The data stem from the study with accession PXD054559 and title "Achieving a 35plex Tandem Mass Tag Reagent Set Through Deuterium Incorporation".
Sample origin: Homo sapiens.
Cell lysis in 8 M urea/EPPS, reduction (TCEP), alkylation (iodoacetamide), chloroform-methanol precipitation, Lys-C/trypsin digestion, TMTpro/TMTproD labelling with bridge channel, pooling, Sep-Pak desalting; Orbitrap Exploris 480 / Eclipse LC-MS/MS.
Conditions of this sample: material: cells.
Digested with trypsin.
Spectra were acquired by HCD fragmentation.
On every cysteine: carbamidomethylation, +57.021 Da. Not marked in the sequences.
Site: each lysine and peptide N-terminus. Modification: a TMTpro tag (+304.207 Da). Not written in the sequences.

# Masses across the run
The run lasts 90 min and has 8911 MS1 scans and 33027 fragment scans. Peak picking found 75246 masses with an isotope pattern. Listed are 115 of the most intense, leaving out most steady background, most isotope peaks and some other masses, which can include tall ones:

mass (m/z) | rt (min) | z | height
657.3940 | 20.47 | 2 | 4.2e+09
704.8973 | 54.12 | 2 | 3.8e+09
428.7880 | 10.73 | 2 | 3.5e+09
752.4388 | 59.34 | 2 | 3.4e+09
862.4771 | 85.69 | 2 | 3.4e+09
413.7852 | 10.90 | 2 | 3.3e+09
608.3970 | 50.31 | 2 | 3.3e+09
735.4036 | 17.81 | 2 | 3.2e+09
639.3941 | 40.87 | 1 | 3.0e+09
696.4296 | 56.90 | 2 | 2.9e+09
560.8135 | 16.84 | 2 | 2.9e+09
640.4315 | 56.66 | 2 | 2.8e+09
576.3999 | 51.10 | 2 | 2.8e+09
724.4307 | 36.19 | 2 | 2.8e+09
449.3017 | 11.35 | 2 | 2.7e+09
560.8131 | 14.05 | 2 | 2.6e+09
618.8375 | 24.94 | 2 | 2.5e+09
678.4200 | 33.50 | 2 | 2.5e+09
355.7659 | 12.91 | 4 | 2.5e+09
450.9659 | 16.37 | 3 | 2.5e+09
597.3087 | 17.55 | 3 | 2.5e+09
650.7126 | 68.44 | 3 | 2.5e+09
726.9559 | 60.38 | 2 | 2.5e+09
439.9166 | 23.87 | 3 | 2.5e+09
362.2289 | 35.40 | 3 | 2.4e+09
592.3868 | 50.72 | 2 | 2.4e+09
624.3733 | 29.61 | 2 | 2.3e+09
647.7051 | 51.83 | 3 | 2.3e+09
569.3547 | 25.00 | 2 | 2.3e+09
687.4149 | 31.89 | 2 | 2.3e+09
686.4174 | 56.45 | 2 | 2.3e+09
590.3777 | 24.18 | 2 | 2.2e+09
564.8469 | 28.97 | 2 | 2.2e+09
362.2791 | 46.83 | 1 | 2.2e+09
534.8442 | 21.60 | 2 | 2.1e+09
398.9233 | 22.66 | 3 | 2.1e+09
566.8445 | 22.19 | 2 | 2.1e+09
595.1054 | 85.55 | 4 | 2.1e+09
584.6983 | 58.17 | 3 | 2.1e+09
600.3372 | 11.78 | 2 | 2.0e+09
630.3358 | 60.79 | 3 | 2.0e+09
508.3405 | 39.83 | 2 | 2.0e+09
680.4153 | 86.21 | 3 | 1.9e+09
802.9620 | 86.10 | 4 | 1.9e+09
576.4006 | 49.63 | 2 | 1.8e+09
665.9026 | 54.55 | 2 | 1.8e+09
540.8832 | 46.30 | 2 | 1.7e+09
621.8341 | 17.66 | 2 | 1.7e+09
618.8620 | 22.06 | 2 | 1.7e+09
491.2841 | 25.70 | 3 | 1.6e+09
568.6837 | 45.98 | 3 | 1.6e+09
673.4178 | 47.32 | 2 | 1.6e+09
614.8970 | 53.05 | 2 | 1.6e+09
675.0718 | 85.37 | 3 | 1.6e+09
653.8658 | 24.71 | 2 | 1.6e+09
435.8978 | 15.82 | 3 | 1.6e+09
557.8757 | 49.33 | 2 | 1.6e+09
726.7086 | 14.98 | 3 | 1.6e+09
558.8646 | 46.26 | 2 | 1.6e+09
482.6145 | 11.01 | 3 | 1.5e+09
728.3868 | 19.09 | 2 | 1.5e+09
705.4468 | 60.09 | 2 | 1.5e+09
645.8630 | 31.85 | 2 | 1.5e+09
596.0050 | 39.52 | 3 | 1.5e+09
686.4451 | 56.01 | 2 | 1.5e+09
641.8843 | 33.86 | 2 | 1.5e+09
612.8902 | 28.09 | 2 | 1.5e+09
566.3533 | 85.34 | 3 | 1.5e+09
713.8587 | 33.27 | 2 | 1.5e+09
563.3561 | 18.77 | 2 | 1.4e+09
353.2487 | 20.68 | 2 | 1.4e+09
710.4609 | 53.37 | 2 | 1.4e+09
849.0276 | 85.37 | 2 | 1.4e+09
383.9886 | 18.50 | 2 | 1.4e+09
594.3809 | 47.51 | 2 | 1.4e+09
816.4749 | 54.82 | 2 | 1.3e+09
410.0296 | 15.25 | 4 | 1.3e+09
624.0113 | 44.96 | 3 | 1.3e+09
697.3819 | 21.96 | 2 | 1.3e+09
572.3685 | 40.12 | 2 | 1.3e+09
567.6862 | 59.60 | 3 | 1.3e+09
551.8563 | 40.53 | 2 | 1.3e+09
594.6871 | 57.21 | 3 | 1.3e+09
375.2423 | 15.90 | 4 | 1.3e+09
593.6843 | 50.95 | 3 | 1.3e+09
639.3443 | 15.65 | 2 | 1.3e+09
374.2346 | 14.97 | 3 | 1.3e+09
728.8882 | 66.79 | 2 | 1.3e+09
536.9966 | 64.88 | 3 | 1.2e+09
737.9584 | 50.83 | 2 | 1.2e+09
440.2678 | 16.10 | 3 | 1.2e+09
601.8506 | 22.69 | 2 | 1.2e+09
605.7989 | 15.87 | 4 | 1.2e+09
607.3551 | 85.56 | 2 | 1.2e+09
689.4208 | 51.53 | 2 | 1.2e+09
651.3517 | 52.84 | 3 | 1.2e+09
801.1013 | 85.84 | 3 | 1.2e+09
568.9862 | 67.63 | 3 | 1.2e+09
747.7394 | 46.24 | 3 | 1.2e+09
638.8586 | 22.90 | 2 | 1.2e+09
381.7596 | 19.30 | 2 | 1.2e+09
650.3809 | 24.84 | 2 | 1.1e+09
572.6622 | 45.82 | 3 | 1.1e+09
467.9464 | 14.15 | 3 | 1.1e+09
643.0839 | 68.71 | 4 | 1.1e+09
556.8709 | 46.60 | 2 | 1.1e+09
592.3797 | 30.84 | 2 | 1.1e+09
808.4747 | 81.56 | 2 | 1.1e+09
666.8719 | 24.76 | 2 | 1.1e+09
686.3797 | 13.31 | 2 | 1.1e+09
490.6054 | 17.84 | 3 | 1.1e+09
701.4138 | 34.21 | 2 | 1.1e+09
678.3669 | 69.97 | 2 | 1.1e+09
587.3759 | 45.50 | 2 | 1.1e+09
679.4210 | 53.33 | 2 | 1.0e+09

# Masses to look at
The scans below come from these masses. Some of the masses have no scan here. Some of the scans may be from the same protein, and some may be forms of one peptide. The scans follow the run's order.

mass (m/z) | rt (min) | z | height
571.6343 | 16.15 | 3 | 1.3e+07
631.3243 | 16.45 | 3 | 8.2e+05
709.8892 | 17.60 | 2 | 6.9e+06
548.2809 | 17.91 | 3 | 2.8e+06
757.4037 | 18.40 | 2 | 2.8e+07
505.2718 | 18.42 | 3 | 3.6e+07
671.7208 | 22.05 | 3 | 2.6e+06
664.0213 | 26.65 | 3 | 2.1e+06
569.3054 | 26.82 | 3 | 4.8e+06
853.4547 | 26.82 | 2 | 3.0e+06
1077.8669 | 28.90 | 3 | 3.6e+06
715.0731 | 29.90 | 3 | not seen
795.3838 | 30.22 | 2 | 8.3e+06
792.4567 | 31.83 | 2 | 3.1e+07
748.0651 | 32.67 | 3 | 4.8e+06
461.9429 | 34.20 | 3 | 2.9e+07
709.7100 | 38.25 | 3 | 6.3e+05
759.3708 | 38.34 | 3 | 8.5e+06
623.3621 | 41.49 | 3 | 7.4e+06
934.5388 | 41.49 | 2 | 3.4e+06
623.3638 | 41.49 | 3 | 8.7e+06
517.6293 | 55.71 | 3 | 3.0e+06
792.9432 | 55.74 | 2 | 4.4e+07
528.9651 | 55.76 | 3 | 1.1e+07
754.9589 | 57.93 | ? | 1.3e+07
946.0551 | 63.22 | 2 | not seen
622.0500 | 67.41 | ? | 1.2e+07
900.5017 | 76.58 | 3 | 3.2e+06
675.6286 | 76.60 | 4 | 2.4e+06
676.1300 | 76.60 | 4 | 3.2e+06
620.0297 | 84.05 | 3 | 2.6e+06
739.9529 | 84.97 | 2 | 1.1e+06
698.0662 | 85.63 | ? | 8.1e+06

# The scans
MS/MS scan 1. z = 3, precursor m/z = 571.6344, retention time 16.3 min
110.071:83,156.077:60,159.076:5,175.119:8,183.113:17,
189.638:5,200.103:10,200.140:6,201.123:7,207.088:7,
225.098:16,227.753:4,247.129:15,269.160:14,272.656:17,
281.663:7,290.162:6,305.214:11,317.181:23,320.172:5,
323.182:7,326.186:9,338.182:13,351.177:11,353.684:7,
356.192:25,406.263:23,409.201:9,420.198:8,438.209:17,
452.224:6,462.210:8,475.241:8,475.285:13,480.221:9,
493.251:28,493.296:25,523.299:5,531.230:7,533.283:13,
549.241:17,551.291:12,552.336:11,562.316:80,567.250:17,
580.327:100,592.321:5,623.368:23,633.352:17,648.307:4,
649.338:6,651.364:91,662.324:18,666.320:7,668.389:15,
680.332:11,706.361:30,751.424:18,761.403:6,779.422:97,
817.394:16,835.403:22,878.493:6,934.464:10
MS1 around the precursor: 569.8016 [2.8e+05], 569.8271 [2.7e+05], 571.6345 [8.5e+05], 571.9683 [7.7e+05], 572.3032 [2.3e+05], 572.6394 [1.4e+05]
First choice: TSSAQVEGGVHSLH, very strong
Fragment annotation: 110.07 = imm H | 156.08 = y1 | 159.08 = int(SA) | 183.11 = int(SL-H2O) | 200.10 = int(AQ) | 201.12 = int(SL) | 207.09 = int(HS-H2O) | 225.10 = int(HS) | 247.13 = y4++ | 269.16 = y2 | 305.21 = tag ion | 338.18 = y3-H2O | 351.18 = int(GGVH) | 353.68 = y7++ | 356.19 = y3 | 406.26 = b1 | 409.20 = y8-H2O++ | 475.24 = y4-H2O | 475.29 = b2-H2O | 493.25 = y4 | 493.30 = b2 | 552.34 = a3 | 562.32 = b3-H2O | 580.33 = b3 | 592.32 = y5 | 623.37 = a4 | 633.35 = b4-H2O | 649.34 = y6 | 651.36 = b4 | 706.36 = y7 | 751.42 = a5 | 761.40 = b5-H2O | 779.42 = b5 | 817.39 = y8-H2O | 835.40 = y8 | 878.49 = b6 | 934.46 = y9

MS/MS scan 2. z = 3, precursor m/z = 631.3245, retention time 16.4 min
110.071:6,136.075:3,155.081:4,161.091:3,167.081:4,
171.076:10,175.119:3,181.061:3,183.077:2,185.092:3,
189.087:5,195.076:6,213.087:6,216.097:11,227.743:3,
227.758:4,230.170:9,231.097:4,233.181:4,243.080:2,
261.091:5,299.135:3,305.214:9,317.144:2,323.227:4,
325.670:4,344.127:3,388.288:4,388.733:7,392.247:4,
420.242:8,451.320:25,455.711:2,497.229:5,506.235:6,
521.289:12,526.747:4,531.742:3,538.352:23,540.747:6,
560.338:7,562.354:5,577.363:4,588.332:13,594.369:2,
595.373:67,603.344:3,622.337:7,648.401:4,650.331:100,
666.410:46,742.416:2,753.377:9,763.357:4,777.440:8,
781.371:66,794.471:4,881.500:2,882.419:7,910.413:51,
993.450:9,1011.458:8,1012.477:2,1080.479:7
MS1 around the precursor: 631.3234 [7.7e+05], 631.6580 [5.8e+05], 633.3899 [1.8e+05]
First choice: SEEMETSQAGSK, very strong
Fragment annotation: 161.09 = int(TS-CO) | 171.08 = int(TS-H2O) | 189.09 = int(TS) | 213.09 = int(ET-H2O) | 216.10 = int(SQ) | 231.10 = int(ET) | 243.08 = int(EM-H2O) | 261.09 = int(EM) | 299.14 = int(TSQ-H2O) | 305.21 = tag ion | 317.14 = int(TSQ) | 388.73 = y5-H2O++ | 392.25 = b1 | 451.32 = y1 | 521.29 = b2 | 538.35 = y2 | 577.36 = y3-H2O | 595.37 = y3 | 622.34 = a3 | 648.40 = y4-H2O | 650.33 = b3 | 666.41 = y4 | 753.38 = a4 | 763.36 = b4-H2O | 777.44 = y5-NH3 | 781.37 = b4 | 794.47 = y5 | 881.50 = y6 | 882.42 = a5 | 910.41 = b5 | 993.45 = b6-H2O | 1011.46 = b6 | 1080.48 = b7-H2O

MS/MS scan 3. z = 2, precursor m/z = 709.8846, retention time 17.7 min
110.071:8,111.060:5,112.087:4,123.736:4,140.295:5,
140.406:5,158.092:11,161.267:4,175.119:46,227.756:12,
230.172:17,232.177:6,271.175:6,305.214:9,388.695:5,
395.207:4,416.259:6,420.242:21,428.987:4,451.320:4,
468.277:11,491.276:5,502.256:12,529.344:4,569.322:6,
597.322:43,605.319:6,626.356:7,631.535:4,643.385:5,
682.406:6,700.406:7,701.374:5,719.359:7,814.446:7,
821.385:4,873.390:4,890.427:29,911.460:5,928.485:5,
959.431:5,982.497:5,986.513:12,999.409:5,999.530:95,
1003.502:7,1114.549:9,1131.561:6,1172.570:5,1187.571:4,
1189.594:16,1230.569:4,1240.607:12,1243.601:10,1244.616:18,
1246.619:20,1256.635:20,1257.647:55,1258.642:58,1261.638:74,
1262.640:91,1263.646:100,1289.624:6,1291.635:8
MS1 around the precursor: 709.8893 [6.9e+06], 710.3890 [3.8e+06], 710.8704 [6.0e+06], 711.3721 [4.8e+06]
First choice: DANNGNLQLR, very strong
Fragment annotation: 112.09 = imm R-NH3 | 158.09 = y1-NH3 | 175.12 = y1 | 271.18 = y2-NH3 | 305.21 = tag ion | 416.26 = y3 | 420.24 = b1 | 491.28 = b2 | 529.34 = y4 | 605.32 = b3 | 626.36 = y5-NH3 | 643.39 = y5 | 700.41 = y6 | 701.37 = precursor-NH3++ | 719.36 = b4 | 814.45 = y7 | 873.39 = b6-NH3 | 890.43 = b6 | 911.46 = y8-NH3 | 928.49 = y8 | 982.50 = y9-NH3 | 999.53 = y9 | 1003.50 = b7 | 1114.55 = b8-NH3 | 1131.56 = b8

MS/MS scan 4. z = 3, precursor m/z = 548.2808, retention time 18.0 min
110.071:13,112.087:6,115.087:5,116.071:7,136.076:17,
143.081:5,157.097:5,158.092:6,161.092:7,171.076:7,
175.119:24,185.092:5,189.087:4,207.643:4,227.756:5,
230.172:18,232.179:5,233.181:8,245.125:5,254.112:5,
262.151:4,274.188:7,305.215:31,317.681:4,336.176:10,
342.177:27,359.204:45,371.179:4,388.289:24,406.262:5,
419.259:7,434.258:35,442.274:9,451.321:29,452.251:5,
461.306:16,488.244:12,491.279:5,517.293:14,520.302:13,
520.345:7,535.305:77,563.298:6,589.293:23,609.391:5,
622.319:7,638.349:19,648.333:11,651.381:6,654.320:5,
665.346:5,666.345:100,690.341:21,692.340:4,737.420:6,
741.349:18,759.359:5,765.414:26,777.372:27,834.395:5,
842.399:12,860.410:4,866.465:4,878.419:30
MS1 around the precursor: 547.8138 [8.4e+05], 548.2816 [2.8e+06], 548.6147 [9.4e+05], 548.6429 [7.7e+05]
First choice: ETMVTSTTEPSR, very strong
Fragment annotation: 112.09 = imm R-NH3 | 157.10 = int(PS-CO) | 158.09 = y1-NH3 | 161.09 = int(TS-CO) | 171.08 = int(TS-H2O) | 175.12 = y1 | 185.09 = int(PS) | 189.09 = int(TS) | 245.13 = y2-NH3 | 262.15 = y2 | 305.22 = tag ion | 342.18 = y3-NH3 | 359.20 = y3 | 406.26 = a1 | 434.26 = b1 | 488.24 = y4 | 517.29 = b2-H2O | 535.31 = b2 | 589.29 = y5 | 638.35 = a3 | 648.33 = b3-H2O | 666.35 = b3 | 690.34 = y6 | 737.42 = a4 | 759.36 = y7-H2O | 765.41 = b4 | 777.37 = y7 | 860.41 = y8-H2O | 866.47 = b5 | 878.42 = y8

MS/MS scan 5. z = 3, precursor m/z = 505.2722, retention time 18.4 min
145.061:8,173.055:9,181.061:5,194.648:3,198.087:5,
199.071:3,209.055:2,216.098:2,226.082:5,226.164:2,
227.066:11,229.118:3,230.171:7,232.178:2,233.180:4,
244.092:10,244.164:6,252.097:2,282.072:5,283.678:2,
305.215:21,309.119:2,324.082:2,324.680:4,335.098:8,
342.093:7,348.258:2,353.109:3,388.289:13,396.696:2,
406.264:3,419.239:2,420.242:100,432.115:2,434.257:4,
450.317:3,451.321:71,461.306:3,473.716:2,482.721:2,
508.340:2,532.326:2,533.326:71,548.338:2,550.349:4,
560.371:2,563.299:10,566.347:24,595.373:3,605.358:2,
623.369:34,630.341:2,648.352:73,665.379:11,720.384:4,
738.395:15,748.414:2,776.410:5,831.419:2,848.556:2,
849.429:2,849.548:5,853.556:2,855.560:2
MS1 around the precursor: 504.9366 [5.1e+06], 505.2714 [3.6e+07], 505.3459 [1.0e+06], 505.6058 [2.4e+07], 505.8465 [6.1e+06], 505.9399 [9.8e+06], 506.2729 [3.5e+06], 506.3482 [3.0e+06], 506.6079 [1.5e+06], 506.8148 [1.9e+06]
First choice: DLDQDGDK, very strong
Fragment annotation: 145.06 = int(DG-CO) | 173.06 = int(DG) | 216.10 = int(DQ-CO) | 226.16 = y1++ | 229.12 = int(LD) | 244.09 = int(DQ) | 283.68 = y2++ | 305.22 = tag ion | 420.24 = b1 | 451.32 = y1 | 533.33 = b2 | 548.34 = y2-H2O | 566.35 = y2 | 605.36 = y3-H2O | 623.37 = y3 | 630.34 = b3-H2O | 648.35 = b3 | 720.38 = y4-H2O | 738.40 = y4 | 748.41 = a4 | 776.41 = b4 | 849.43 = y5-NH3

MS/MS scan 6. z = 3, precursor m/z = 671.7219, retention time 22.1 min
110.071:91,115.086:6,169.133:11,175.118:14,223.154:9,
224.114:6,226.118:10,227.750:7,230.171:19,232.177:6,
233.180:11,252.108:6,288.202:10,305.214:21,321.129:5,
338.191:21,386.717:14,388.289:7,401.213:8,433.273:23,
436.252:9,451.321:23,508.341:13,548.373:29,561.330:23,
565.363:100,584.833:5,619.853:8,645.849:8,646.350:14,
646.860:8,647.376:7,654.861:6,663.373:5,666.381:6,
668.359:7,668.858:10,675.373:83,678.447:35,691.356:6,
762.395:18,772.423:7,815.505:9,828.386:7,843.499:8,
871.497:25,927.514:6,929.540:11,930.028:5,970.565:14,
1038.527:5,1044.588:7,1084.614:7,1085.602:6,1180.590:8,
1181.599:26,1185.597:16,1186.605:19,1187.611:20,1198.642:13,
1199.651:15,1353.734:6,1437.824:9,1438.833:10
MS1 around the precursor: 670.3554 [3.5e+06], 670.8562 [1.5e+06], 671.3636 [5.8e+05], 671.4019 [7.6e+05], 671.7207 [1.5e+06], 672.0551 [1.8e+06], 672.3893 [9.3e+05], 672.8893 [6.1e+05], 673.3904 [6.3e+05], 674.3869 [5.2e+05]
First choice: QQNPVVNNHIGGK, very strong
Fragment annotation: 110.07 = imm H | 224.11 = int(NH-CO) | 252.11 = int(NH) | 305.21 = tag ion | 433.27 = b1 | 451.32 = y1 | 508.34 = y2 | 561.33 = b2 | 565.36 = y3 | 647.38 = a3 | 668.36 = b9++ | 668.86 = b9++ isotope | 675.37 = b3 | 678.45 = y4 | 772.42 = b4 | 815.51 = y5 | 843.50 = a5 | 871.50 = b5 | 929.54 = y6 | 970.57 = b6 | 1084.61 = b7 | 1198.64 = b8 | 1199.65 = b8 isotope

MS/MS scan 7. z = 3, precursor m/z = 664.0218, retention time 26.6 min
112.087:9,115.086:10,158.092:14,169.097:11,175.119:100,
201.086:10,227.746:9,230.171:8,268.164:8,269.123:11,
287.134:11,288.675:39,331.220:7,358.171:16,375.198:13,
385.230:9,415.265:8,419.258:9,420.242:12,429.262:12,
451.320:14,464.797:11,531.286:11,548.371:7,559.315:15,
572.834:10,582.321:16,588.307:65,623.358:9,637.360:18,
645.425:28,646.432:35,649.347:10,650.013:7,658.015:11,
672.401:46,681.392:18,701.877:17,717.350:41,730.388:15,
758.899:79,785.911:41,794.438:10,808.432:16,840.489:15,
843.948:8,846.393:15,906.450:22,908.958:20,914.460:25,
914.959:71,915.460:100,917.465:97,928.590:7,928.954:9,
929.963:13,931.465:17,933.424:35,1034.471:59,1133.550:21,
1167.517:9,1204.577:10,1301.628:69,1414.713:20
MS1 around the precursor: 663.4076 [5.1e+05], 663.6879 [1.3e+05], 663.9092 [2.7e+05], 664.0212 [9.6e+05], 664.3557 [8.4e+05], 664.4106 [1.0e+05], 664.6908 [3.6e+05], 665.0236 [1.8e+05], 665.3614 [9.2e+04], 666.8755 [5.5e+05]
First choice: DRLPAVTSEEGGVAER, very strong
Fragment annotation: 112.09 = imm R-NH3 | 158.09 = y1-NH3 | 169.10 = int(PA) | 175.12 = y1 | 201.09 = int(AE) | 268.16 = int(PAV) | 287.13 = y2-NH3 | 288.68 = b2++ | 358.17 = y3-NH3 | 375.20 = y3 | 385.23 = b4-NH3++ | 420.24 = b1 | 429.26 = b5++ | 531.29 = y5 | 559.32 = b2-NH3 | 572.83 = b8++ | 588.31 = y6 | 637.36 = b9++ | 658.02 = precursor-H2O+++ | 672.40 = b3-NH3 | 701.88 = b10++ | 717.35 = y7 | 730.39 = b11++ | 758.90 = b12++ | 785.91 = y15++ | 808.43 = b13++ | 840.49 = b5-NH3 | 843.95 = b14++ | 846.39 = y8 | 933.42 = y9 | 1034.47 = y10 | 1133.55 = y11 | 1204.58 = y12 | 1301.63 = y13 | 1414.71 = y14

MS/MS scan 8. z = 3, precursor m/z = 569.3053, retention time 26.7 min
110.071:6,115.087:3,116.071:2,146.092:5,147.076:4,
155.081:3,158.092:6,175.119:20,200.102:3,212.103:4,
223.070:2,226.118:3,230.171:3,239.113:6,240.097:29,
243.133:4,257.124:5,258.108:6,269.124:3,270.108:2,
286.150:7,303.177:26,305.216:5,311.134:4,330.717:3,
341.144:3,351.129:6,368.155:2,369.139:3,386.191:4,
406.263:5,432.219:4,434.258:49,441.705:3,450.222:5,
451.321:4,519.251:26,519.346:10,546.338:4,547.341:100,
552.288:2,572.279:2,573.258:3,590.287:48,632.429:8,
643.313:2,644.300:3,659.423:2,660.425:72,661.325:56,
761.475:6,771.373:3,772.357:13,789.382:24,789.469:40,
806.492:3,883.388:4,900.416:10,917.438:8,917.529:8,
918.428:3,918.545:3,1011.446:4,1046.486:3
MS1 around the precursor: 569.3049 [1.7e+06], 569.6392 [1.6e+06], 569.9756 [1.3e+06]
First choice: ELLEQQAASEQR, very strong
Fragment annotation: 158.09 = y1-NH3 | 175.12 = y1 | 200.10 = int(QA) | 240.10 = int(EQ-H2O) | 243.13 = int(LE) | 257.12 = int(QQ) | 258.11 = int(EQ) | 286.15 = y2-NH3 | 303.18 = y2 | 305.22 = tag ion | 386.19 = y7-H2O++ | 406.26 = a1 | 432.22 = y3 | 434.26 = b1 | 450.22 = y8-H2O++ | 519.25 = y4 | 519.35 = a2 | 547.34 = b2 | 572.28 = y5-H2O | 573.26 = y5-NH3 | 590.29 = y5 | 632.43 = a3 | 643.31 = y6-H2O | 644.30 = y6-NH3 | 660.43 = b3 | 661.33 = y6 | 761.48 = a4 | 771.37 = y7-H2O | 772.36 = y7-NH3 | 789.38 = y7 | 789.47 = b4 | 900.42 = y8-NH3 | 917.44 = y8 | 917.53 = b5 | 1046.49 = y9

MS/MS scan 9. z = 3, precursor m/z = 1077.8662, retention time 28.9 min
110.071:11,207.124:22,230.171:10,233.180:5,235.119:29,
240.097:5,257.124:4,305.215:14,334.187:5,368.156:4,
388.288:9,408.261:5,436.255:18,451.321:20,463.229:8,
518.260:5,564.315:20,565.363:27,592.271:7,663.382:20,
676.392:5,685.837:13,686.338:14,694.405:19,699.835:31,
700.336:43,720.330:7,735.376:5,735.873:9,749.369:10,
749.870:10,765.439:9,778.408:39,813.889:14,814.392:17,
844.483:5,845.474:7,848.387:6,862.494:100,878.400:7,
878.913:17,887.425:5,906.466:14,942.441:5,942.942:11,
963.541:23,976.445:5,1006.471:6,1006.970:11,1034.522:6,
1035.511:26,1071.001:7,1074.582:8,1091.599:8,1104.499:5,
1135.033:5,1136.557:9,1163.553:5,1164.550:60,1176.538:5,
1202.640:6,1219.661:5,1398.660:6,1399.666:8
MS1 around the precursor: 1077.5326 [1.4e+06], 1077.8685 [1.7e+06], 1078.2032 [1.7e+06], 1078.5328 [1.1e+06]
First choice: MQVDQEEPHVEEQQQQTPAENK as its M+1 isotope, very weak; else MQVDQEEPHVEEQQ(deam)QQTPAENK, very weak; else MQVDQEEPHVEEQ(deam)QQQTPAENK, very weak
Fragment annotation (top candidate): 110.07 = imm H | 207.12 = int(PH-CO) | 235.12 = int(PH) | 257.12 = int(QQ) | 305.22 = tag ion | 334.19 = int(PHV) | 408.26 = a1 | 436.26 = b1 | 451.32 = y1 | 463.23 = int(EPHV) | 564.32 = b2 | 565.36 = y2 | 592.27 = int(PHVEE) | 663.38 = b3 | 676.39 = y3-H2O | 694.41 = y3 | 699.84 = b9++ | 700.34 = b9++ isotope | 720.33 = int(PHVEEQ) | 749.37 = b10++ | 749.87 = b10++ isotope | 765.44 = y4 | 778.41 = b4 | 813.89 = b11++ | 814.39 = b11++ isotope | 844.48 = y5-H2O | 845.47 = y5-NH3 | 862.49 = y5 | 906.47 = b5 | 942.44 = b13++ | 942.94 = b13++ isotope | 963.54 = y6 | 1006.47 = b14++ | 1006.97 = b14++ isotope | 1035.51 = b6 | 1074.58 = y7-NH3 | 1091.60 = y7 | 1136.56 = a7 | 1164.55 = b7 | 1176.54 = b17-NH3++ | 1202.64 = y8-NH3 | 1219.66 = y8 | 1398.66 = b9 | 1399.67 = b9 isotope

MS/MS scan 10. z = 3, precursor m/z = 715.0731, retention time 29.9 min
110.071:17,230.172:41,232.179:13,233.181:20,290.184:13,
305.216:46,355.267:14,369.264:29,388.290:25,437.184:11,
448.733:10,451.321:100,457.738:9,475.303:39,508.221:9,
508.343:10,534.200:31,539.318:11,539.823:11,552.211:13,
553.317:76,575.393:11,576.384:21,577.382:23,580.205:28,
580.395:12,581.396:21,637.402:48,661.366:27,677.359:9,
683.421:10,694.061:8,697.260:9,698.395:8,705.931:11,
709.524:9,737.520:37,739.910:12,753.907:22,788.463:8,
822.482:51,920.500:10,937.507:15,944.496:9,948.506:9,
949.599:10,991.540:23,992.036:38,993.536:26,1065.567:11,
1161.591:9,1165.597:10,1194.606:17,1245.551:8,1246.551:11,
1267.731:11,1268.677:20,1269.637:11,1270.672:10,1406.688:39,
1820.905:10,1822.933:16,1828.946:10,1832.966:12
First choice: KPN(deam)EGADGQWK, very strong
Fragment annotation: 305.22 = tag ion | 369.26 = b1++ | 451.32 = y1 | 475.30 = b3++ | 539.82 = b4++ | 637.40 = y2 | 661.37 = b7++ | 709.52 = a1 | 737.52 = b1 | 753.91 = b9++ | 822.48 = y4 | 937.51 = y5 | 949.60 = b3 | 1065.57 = y7 | 1194.61 = y8 | 1406.69 = y10

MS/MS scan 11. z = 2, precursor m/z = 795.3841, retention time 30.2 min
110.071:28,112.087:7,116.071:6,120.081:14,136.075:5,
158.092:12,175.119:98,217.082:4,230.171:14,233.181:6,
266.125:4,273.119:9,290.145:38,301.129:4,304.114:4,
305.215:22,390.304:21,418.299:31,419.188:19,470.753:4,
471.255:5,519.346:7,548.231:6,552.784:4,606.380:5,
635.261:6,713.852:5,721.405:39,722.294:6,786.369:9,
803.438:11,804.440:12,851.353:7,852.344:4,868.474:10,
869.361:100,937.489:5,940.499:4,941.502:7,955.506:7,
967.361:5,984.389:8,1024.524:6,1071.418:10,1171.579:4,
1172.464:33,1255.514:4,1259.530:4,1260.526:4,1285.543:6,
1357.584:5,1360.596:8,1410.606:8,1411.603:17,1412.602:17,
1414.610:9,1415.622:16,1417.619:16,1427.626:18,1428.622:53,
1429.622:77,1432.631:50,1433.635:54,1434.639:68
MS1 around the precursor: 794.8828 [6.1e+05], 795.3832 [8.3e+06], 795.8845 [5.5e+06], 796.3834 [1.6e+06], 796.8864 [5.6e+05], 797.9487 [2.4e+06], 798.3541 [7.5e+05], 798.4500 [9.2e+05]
First choice: ITSDFSSEEDR, very strong
Fragment annotation: 112.09 = imm R-NH3 | 120.08 = imm F | 158.09 = y1-NH3 | 175.12 = y1 | 217.08 = int(SE) | 273.12 = y2-NH3 | 290.15 = y2 | 304.11 = int(TSD) | 305.22 = tag ion | 390.30 = a1 | 418.30 = b1 | 419.19 = y3 | 519.35 = b2 | 548.23 = y4 | 606.38 = b3 | 635.26 = y5 | 721.41 = b4 | 722.29 = y6 | 851.35 = y7-H2O | 852.34 = y7-NH3 | 868.47 = b5 | 869.36 = y7 | 937.49 = b6-H2O | 955.51 = b6 | 967.36 = y8-NH3 | 984.39 = y8 | 1024.52 = b7-H2O | 1071.42 = y9 | 1171.58 = b8 | 1172.46 = y10

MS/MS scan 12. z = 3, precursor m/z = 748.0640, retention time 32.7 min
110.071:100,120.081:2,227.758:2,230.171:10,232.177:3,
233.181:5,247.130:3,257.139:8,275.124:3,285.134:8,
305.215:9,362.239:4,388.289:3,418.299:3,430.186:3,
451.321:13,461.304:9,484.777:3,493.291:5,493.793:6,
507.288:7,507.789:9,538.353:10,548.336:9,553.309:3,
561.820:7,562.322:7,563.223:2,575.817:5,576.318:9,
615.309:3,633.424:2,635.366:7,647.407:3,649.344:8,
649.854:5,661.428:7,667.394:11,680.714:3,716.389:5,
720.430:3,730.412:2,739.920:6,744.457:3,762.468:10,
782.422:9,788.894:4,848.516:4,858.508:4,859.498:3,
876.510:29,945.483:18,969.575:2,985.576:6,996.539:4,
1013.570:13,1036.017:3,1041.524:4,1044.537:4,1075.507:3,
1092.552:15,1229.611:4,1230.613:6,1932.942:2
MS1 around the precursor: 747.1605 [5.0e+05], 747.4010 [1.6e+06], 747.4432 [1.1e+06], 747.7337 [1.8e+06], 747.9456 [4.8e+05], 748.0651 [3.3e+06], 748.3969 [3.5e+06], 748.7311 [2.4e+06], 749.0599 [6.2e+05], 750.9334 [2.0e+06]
First choice: GVSLTNHHFYDESK, very strong
Fragment annotation: 110.07 = imm H | 120.08 = imm F | 247.13 = int(HH-CO) | 257.14 = int(HF-CO) | 275.12 = int(HH) | 285.13 = int(HF) | 305.22 = tag ion | 362.24 = b1 | 451.32 = y1 | 461.30 = b2 | 507.29 = b7++ | 507.79 = b7++ isotope | 538.35 = y2 | 548.34 = b3 | 563.22 = int(HFYD) | 575.82 = b8++ | 615.31 = y7++ | 667.39 = y3 | 744.46 = b5-H2O | 762.47 = b5 | 782.42 = y4 | 848.52 = a6 | 858.51 = b6-H2O | 876.51 = b6 | 945.48 = y5 | 985.58 = a7 | 996.54 = b7-NH3 | 1013.57 = b7 | 1092.55 = y6 | 1229.61 = y7 | 1230.61 = y7 isotope

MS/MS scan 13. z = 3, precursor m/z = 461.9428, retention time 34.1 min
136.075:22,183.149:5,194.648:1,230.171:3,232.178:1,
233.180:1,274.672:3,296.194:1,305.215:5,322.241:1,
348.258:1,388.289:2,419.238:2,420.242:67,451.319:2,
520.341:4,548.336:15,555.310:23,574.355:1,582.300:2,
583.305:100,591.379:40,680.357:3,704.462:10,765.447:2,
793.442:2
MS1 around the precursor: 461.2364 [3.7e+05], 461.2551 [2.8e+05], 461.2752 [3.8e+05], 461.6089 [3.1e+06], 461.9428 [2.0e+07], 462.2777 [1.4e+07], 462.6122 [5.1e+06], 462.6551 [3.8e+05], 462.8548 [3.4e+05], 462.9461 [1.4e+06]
First choice: DYPLAS(-h2o)K, strong
Fragment annotation: 136.08 = imm Y | 296.19 = y3++ | 305.22 = tag ion | 420.24 = b1 | 451.32 = y1 | 520.34 = y2 | 555.31 = a2 | 574.36 = y3-NH3 | 583.31 = b2 | 591.38 = y3 | 680.36 = b3 | 704.46 = y4 | 765.45 = a4 | 793.44 = b4

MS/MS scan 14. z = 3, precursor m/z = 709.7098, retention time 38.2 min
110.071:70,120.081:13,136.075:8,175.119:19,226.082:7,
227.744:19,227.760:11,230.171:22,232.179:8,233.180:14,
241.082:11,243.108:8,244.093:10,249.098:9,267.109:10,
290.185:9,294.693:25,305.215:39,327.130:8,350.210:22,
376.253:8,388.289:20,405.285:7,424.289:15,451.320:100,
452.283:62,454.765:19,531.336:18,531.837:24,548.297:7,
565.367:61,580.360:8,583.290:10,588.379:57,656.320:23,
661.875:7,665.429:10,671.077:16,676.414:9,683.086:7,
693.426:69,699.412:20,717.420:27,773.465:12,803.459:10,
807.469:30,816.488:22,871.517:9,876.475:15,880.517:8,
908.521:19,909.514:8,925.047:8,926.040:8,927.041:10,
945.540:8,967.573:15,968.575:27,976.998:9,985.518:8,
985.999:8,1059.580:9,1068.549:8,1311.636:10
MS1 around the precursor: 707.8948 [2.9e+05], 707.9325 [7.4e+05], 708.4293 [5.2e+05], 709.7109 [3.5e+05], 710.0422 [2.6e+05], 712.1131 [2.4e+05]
First choice: FIQNTCNEVEHK, very strong
Fragment annotation: 110.07 = imm H | 120.08 = imm F | 226.08 = int(NE-H2O) | 243.11 = int(QN) | 244.09 = int(NE) | 249.10 = int(EH-H2O) | 267.11 = int(EH) | 294.69 = y2++ | 305.22 = tag ion | 350.21 = y3-H2O++ | 424.29 = a1 | 451.32 = y1 | 452.28 = b1 | 565.37 = b2 | 588.38 = y2 | 665.43 = a3 | 693.43 = b3 | 699.41 = y3-H2O | 717.42 = y3 | 807.47 = b4 | 816.49 = y4 | 880.52 = a5 | 908.52 = b5 | 945.54 = y5 | 1059.58 = y6 | 1068.55 = b6 | 1311.64 = b8

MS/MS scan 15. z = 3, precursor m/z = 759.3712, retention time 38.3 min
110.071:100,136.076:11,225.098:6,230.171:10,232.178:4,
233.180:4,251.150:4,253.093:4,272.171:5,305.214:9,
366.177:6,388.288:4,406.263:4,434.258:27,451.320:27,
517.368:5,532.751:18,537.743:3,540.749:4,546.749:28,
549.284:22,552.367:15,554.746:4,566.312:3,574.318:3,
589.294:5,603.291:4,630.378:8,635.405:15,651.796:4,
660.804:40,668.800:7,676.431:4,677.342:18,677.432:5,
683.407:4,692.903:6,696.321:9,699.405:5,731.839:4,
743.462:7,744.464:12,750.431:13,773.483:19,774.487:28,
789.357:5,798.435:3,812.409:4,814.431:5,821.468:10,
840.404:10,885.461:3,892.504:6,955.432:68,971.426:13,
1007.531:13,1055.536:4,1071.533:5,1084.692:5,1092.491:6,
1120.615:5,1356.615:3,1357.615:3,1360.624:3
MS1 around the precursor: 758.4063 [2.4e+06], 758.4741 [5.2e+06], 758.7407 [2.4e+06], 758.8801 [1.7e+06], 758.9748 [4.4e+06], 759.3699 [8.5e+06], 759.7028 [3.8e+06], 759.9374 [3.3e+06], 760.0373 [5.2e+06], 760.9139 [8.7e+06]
First choice: EDQYDHLDAADM(ox)TK, very strong
Fragment annotation: 110.07 = imm H | 136.08 = imm Y | 225.10 = int(DH-CO) | 251.15 = int(HL) | 253.09 = int(DH) | 305.21 = tag ion | 366.18 = int(DHL) | 406.26 = a1 | 434.26 = b1 | 451.32 = y1 | 537.74 = b6-H2O++ | 546.75 = b6++ | 549.28 = b2 | 552.37 = y2 | 603.29 = b7++ | 635.41 = y3-CH4SO | 651.80 = b8-H2O++ | 660.80 = b8++ | 677.34 = b3 | 696.32 = b9++ | 699.41 = y3 | 731.84 = b10++ | 750.43 = y4-CH4SO | 789.36 = b11++ | 812.41 = a4 | 814.43 = y4 | 821.47 = y5-CH4SO | 840.40 = b4 | 885.46 = y5 | 892.50 = y6-CH4SO | 955.43 = b5 | 1007.53 = y7-CH4SO | 1071.53 = y7 | 1092.49 = b6 | 1120.62 = y8-CH4SO

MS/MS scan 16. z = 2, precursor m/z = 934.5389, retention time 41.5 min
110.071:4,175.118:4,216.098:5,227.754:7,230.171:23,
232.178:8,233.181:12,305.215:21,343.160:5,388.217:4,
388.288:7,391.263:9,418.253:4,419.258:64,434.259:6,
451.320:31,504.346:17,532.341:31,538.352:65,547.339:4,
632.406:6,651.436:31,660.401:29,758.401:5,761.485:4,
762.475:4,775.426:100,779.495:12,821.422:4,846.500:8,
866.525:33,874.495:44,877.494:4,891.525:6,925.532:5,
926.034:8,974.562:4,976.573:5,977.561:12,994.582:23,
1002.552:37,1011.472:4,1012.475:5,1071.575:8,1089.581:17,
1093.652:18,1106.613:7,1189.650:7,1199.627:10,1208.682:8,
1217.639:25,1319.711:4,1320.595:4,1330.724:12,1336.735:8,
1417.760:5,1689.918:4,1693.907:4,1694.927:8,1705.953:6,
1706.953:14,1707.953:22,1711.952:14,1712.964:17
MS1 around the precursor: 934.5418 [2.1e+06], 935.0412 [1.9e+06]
First choice: NIQDVQSQISK, very strong
Fragment annotation: 216.10 = int(QS) | 305.22 = tag ion | 343.16 = int(QDV) | 391.26 = a1 | 419.26 = b1 | 451.32 = y1 | 504.35 = a2 | 532.34 = b2 | 538.35 = y2 | 632.41 = a3 | 651.44 = y3 | 660.40 = b3 | 758.40 = b4-NH3 | 761.49 = y4-H2O | 762.48 = y4-NH3 | 775.43 = b4 | 779.50 = y4 | 846.50 = a5 | 866.53 = y5 | 874.50 = b5 | 925.53 = precursor-H2O++ | 926.03 = precursor-NH3++ | 974.56 = a6 | 976.57 = y6-H2O | 977.56 = y6-NH3 | 994.58 = y6 | 1002.55 = b6 | 1071.58 = b7-H2O | 1089.58 = b7 | 1093.65 = y7 | 1189.65 = a8 | 1199.63 = b8-H2O | 1208.68 = y8 | 1217.64 = b8 | 1319.71 = y9-NH3 | 1330.72 = b9 | 1336.74 = y9 | 1417.76 = b10

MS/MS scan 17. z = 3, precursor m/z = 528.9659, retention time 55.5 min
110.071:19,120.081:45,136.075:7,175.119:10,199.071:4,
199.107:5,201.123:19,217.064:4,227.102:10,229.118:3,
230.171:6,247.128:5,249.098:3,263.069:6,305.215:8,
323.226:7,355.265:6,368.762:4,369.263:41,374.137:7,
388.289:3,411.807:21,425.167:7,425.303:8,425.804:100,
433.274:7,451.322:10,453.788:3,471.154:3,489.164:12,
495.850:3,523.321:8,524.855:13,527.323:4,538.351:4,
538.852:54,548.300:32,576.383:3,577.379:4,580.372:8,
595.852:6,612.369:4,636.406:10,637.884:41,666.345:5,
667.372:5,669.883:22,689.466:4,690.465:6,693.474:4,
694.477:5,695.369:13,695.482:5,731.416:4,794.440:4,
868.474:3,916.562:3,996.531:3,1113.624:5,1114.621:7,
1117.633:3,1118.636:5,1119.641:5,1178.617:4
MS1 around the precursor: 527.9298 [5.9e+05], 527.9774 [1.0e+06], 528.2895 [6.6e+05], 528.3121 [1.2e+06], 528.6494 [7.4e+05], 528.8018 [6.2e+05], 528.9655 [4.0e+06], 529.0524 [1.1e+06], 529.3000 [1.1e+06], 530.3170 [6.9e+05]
First choice: KLPEM(ox)DID, strong
Fragment annotation: 229.12 = y2-H2O | 247.13 = y2 | 305.22 = tag ion | 369.26 = b1++ | 374.14 = int(PEM(ox)) | 425.80 = b2++ | 489.16 = int(PEM(ox)D) | 538.85 = b4++ | 612.37 = b5++ | 669.88 = b6++

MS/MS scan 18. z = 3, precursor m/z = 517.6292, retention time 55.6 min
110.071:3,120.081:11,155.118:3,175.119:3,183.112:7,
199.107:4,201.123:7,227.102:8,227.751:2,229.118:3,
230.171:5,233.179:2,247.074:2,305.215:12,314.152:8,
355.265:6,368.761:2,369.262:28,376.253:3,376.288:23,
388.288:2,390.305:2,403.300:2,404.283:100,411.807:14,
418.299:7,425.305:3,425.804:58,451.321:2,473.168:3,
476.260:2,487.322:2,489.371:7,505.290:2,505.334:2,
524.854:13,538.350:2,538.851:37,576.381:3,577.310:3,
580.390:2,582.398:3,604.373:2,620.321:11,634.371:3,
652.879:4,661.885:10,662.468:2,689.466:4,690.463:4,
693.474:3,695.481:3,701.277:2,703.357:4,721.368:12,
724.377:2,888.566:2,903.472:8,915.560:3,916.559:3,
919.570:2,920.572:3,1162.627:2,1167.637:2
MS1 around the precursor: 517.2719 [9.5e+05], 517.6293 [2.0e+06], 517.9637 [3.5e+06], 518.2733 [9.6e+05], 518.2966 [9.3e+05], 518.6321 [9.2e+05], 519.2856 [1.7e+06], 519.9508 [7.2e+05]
Relative to scan 17, the neutral mass is about 34.01 Da lighter. The peaks in common include scan 17's b1++, b2++ and b4++.
First choice: KLPEMDID(-h2o), moderate; else KLPEMD(-h2o)ID, very weak
The peaks do not settle the modification site.
Fragment annotation (top candidate): 229.12 = y2 | 305.22 = tag ion | 369.26 = b1++ | 425.80 = b2++ | 473.17 = int(PEMD) | 538.85 = b4++ | 604.37 = b5++ | 652.88 = b6-H2O++ | 661.89 = b6++ | 701.28 = y6

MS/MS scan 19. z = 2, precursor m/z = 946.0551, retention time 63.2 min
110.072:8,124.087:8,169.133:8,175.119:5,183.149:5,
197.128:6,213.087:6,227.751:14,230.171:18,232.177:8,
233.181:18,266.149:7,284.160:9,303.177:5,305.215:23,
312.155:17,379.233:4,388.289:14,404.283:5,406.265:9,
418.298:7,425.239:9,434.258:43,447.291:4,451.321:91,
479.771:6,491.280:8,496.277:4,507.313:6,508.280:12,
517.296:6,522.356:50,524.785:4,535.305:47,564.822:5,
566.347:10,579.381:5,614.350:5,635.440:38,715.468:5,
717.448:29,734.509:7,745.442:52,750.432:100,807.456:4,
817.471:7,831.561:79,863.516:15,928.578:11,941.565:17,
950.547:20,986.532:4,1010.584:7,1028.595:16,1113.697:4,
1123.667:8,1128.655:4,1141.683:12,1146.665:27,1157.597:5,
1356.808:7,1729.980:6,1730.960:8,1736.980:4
First choice: ETPLPVSLPSDK, very strong
Fragment annotation: 169.13 = int(PV-CO) | 197.13 = int(PV) | 266.15 = int(PVS-H2O) | 284.16 = int(PVS) | 305.22 = tag ion | 406.27 = a1 | 434.26 = b1 | 451.32 = y1 | 507.31 = a2 | 517.30 = b2-H2O | 535.31 = b2 | 566.35 = y2 | 614.35 = b3-H2O | 717.45 = a4 | 745.44 = b4 | 750.43 = y4 | 863.52 = y5 | 941.57 = b6 | 950.55 = y6 | 1010.58 = b7-H2O | 1028.60 = b7 | 1123.67 = b8-H2O | 1128.66 = y8-H2O | 1141.68 = b8 | 1146.67 = y8 | 1356.81 = y10

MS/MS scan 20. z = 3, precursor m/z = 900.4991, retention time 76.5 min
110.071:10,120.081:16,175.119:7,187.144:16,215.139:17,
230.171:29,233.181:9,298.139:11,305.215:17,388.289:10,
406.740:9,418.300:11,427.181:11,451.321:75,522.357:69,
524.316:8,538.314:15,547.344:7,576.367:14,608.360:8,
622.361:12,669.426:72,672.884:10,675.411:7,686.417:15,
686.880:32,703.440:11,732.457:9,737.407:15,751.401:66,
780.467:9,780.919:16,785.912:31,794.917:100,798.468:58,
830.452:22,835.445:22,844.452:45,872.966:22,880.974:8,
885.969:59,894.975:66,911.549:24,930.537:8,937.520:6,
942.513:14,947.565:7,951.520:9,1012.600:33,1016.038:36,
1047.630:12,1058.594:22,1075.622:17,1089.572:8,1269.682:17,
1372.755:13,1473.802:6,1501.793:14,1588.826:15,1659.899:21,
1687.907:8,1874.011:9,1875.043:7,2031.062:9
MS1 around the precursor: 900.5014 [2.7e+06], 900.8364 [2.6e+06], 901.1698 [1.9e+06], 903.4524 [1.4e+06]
First choice: LERPFQPAEESVTLEFAK, very strong
Fragment annotation: 120.08 = imm F | 187.14 = int(TL-CO) | 215.14 = int(TL) | 298.14 = int(PAE) | 305.22 = tag ion | 418.30 = b1 | 427.18 = int(PAEE) | 451.32 = y1 | 522.36 = y2 | 538.31 = b6++ | 547.34 = b2 | 622.36 = b8++ | 669.43 = y3 | 686.42 = b3-NH3 | 686.88 = b9++ | 703.44 = b3 | 751.40 = b10++ | 785.91 = b11-H2O++ | 794.92 = b11++ | 798.47 = y4 | 835.45 = b12-H2O++ | 844.45 = b12++ | 885.97 = b13-H2O++ | 894.98 = b13++ | 911.55 = y5 | 930.54 = b5-NH3 | 942.51 = b14-H2O++ | 947.57 = b5 | 951.52 = b14++ | 1012.60 = y6 | 1016.04 = b15++ | 1047.63 = a6 | 1058.59 = b6-NH3 | 1075.62 = b6 | 1089.57 = b16++ | 1372.76 = b9 | 1473.80 = a10 | 1501.79 = b10 | 1588.83 = b11 | 1659.90 = a12 | 1687.91 = b12 | 2031.06 = b15

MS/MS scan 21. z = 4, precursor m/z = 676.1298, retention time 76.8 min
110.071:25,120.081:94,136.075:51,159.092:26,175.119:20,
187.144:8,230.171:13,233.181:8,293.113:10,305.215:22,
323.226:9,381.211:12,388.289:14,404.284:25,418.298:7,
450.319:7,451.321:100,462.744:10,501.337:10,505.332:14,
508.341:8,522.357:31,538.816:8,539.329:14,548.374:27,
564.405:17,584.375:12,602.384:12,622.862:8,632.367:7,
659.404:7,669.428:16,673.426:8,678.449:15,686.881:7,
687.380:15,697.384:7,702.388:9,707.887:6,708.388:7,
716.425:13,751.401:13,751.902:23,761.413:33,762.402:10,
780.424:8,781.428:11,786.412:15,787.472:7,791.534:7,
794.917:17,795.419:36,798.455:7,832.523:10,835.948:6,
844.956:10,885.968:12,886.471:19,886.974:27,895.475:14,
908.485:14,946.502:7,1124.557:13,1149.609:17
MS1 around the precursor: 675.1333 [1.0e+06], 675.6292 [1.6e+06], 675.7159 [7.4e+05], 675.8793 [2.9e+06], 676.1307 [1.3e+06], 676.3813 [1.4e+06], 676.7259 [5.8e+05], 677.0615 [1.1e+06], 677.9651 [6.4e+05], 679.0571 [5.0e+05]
First choice: LERPFQPAEESVTLEFAK as its M+2 isotope, strong
Fragment annotation: 120.08 = imm F | 305.22 = tag ion | 418.30 = b1 | 451.32 = y1 | 505.33 = y2-NH3 | 522.36 = y2 | 669.43 = y3 | 686.88 = b9++ | 687.38 = b9++ isotope | 751.40 = b10++ | 751.90 = b10++ isotope | 761.41 = y17+++ | 786.41 = b11-NH3++ | 794.92 = b11++ | 795.42 = b11++ isotope | 885.97 = b13-H2O++ | 886.47 = b13-NH3++ | 886.97 = b13-NH3++ isotope

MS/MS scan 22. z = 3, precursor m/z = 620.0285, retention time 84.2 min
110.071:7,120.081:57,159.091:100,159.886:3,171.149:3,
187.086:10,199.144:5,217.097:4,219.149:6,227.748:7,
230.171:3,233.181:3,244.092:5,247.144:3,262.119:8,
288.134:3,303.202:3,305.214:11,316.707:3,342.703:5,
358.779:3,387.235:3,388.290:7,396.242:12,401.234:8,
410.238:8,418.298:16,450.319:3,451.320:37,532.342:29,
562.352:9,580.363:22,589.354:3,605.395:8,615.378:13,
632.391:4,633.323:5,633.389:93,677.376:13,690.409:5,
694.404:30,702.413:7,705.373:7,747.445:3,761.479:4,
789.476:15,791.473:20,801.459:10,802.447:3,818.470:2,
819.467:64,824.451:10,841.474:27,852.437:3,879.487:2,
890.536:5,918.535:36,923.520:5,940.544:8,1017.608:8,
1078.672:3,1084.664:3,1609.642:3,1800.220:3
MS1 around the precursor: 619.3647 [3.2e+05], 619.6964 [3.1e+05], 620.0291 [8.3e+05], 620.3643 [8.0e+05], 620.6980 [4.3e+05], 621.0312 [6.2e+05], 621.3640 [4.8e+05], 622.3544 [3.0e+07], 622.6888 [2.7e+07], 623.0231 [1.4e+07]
First choice: LNTWVVFNEK, very strong
Fragment annotation: 120.08 = imm F | 159.09 = imm W | 171.15 = int(VV-CO) | 199.14 = int(VV) | 219.15 = int(VF-CO) | 244.09 = int(NE) | 247.14 = int(VF) | 262.12 = int(FN) | 288.13 = int(TW) | 305.21 = tag ion | 418.30 = b1 | 451.32 = y1 | 532.34 = b2 | 562.35 = y2-H2O | 580.36 = y2 | 605.40 = a3 | 615.38 = b3-H2O | 633.39 = b3 | 677.38 = y3-NH3 | 694.40 = y3 | 791.47 = a4 | 801.46 = b4-H2O | 802.45 = b4-NH3 | 819.47 = b4 | 824.45 = y4-NH3 | 841.47 = y4 | 918.54 = b5 | 923.52 = y5-NH3 | 940.54 = y5 | 1017.61 = b6

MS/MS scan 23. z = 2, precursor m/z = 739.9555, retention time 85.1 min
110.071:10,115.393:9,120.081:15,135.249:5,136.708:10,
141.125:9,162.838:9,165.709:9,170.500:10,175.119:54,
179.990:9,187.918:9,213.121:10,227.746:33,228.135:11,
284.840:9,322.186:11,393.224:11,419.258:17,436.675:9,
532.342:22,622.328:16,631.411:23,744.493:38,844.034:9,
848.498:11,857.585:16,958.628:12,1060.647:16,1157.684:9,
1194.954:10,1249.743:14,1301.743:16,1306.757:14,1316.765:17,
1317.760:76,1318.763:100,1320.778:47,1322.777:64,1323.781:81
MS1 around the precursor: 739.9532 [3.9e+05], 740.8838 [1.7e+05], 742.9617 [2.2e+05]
First choice: NIVLLTQAFR, very strong
Fragment annotation: 120.08 = imm F | 175.12 = y1 | 322.19 = y2 | 393.22 = y3 | 419.26 = b1 | 532.34 = b2 | 622.33 = y5 | 631.41 = b3 | 744.49 = b4 | 848.50 = y7 | 857.59 = b5 | 958.63 = b6 | 1060.65 = y9

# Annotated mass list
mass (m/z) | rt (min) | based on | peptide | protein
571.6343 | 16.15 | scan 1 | TSSAQVEGGVHSLH | IMPDH2
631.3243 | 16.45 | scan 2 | SEEMETSQAGSK | HSPA4
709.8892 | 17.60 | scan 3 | DANNGNLQLR | SSB
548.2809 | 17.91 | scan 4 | ETMVTSTTEPSR | PRKCSH
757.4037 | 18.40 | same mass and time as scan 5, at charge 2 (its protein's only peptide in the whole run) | DLDQDGDK | SDF4 (rests on one peptide)
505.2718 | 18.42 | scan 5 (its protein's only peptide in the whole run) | DLDQDGDK | SDF4 (rests on one peptide)
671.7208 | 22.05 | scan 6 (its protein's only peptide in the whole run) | QQNPVVNNHIGGK | INTS6 (rests on one peptide)
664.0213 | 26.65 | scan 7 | DRLPAVTSEEGGVAER | SYNE2
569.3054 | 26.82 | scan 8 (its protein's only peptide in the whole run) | ELLEQQAASEQR | PHLDB3 (rests on one peptide)
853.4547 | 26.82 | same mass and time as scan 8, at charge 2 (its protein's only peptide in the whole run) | ELLEQQAASEQR | PHLDB3 (rests on one peptide)
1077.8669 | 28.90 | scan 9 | MQVDQEEPHVEEQQQQTPAENK as its M+1 isotope (modification uncertain) | HSPA4
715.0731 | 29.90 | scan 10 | KPN(deam)EGADGQWK | SERBP1
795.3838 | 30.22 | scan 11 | ITSDFSSEEDR | SYNE2
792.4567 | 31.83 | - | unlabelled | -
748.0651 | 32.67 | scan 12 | GVSLTNHHFYDESK | PRKCSH
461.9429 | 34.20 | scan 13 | DYPLAS(-h2o)K | IMPDH2 (or a close relative)
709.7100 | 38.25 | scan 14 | FIQNTCNEVEHK | SYNE2
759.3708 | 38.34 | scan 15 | EDQYDHLDAADM(ox)TK | HSPA4
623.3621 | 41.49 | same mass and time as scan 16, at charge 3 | NIQDVQSQISK | SYNE2
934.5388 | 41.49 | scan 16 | NIQDVQSQISK | SYNE2
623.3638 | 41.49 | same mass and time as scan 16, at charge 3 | NIQDVQSQISK | SYNE2
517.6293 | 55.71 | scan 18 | KLPEMDID(-h2o) (site uncertain) | HSPA4
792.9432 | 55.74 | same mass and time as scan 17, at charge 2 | KLPEM(ox)DID | HSPA4
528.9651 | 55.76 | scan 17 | KLPEM(ox)DID | HSPA4
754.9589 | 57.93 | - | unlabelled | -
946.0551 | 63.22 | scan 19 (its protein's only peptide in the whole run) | ETPLPVSLPSDK | TASOR2 (rests on one peptide)
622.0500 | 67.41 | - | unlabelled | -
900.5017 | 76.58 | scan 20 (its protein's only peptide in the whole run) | LERPFQPAEESVTLEFAK | GORAB (rests on one peptide)
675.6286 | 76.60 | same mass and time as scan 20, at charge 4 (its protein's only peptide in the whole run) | LERPFQPAEESVTLEFAK | GORAB (rests on one peptide)
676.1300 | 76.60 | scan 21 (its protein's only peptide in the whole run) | LERPFQPAEESVTLEFAK as its M+2 isotope | GORAB (rests on one peptide)
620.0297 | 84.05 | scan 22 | LNTWVVFNEK | SYNE2
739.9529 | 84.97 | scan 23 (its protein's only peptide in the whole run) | NIVLLTQAFR | GLS (or a close relative) (rests on one peptide)
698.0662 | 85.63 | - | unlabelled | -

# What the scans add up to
- Scans 1 and 13: 2 peptides of Inosine-5'-monophosphate dehydrogenase 2 (IMPDH2, P12268). These scans cover residues 232-238 and 494-507 of its 514 residues. 1 of the peptides could also come from a close relative.
- Scans 2, 9, 15, 17 and 18: 4 peptides of Heat shock 70 kDa protein 4 (HSPA4, P34932). These scans cover residues 522-543, 546-557, 720-733 and 833-840 of its 840 residues.
- Scans 4 and 12: 2 peptides of Glucosidase 2 subunit beta (PRKCSH, P14314). These scans cover residues 22-35 and 488-499 of its 528 residues.
- Scans 7, 11, 14, 16 and 22: 5 peptides of Nesprin-2 (SYNE2, Q8WXH0). These scans cover residues 1137-1147, 1442-1452, 2930-2941, 4081-4096 and 5916-5925 of its 6885 residues.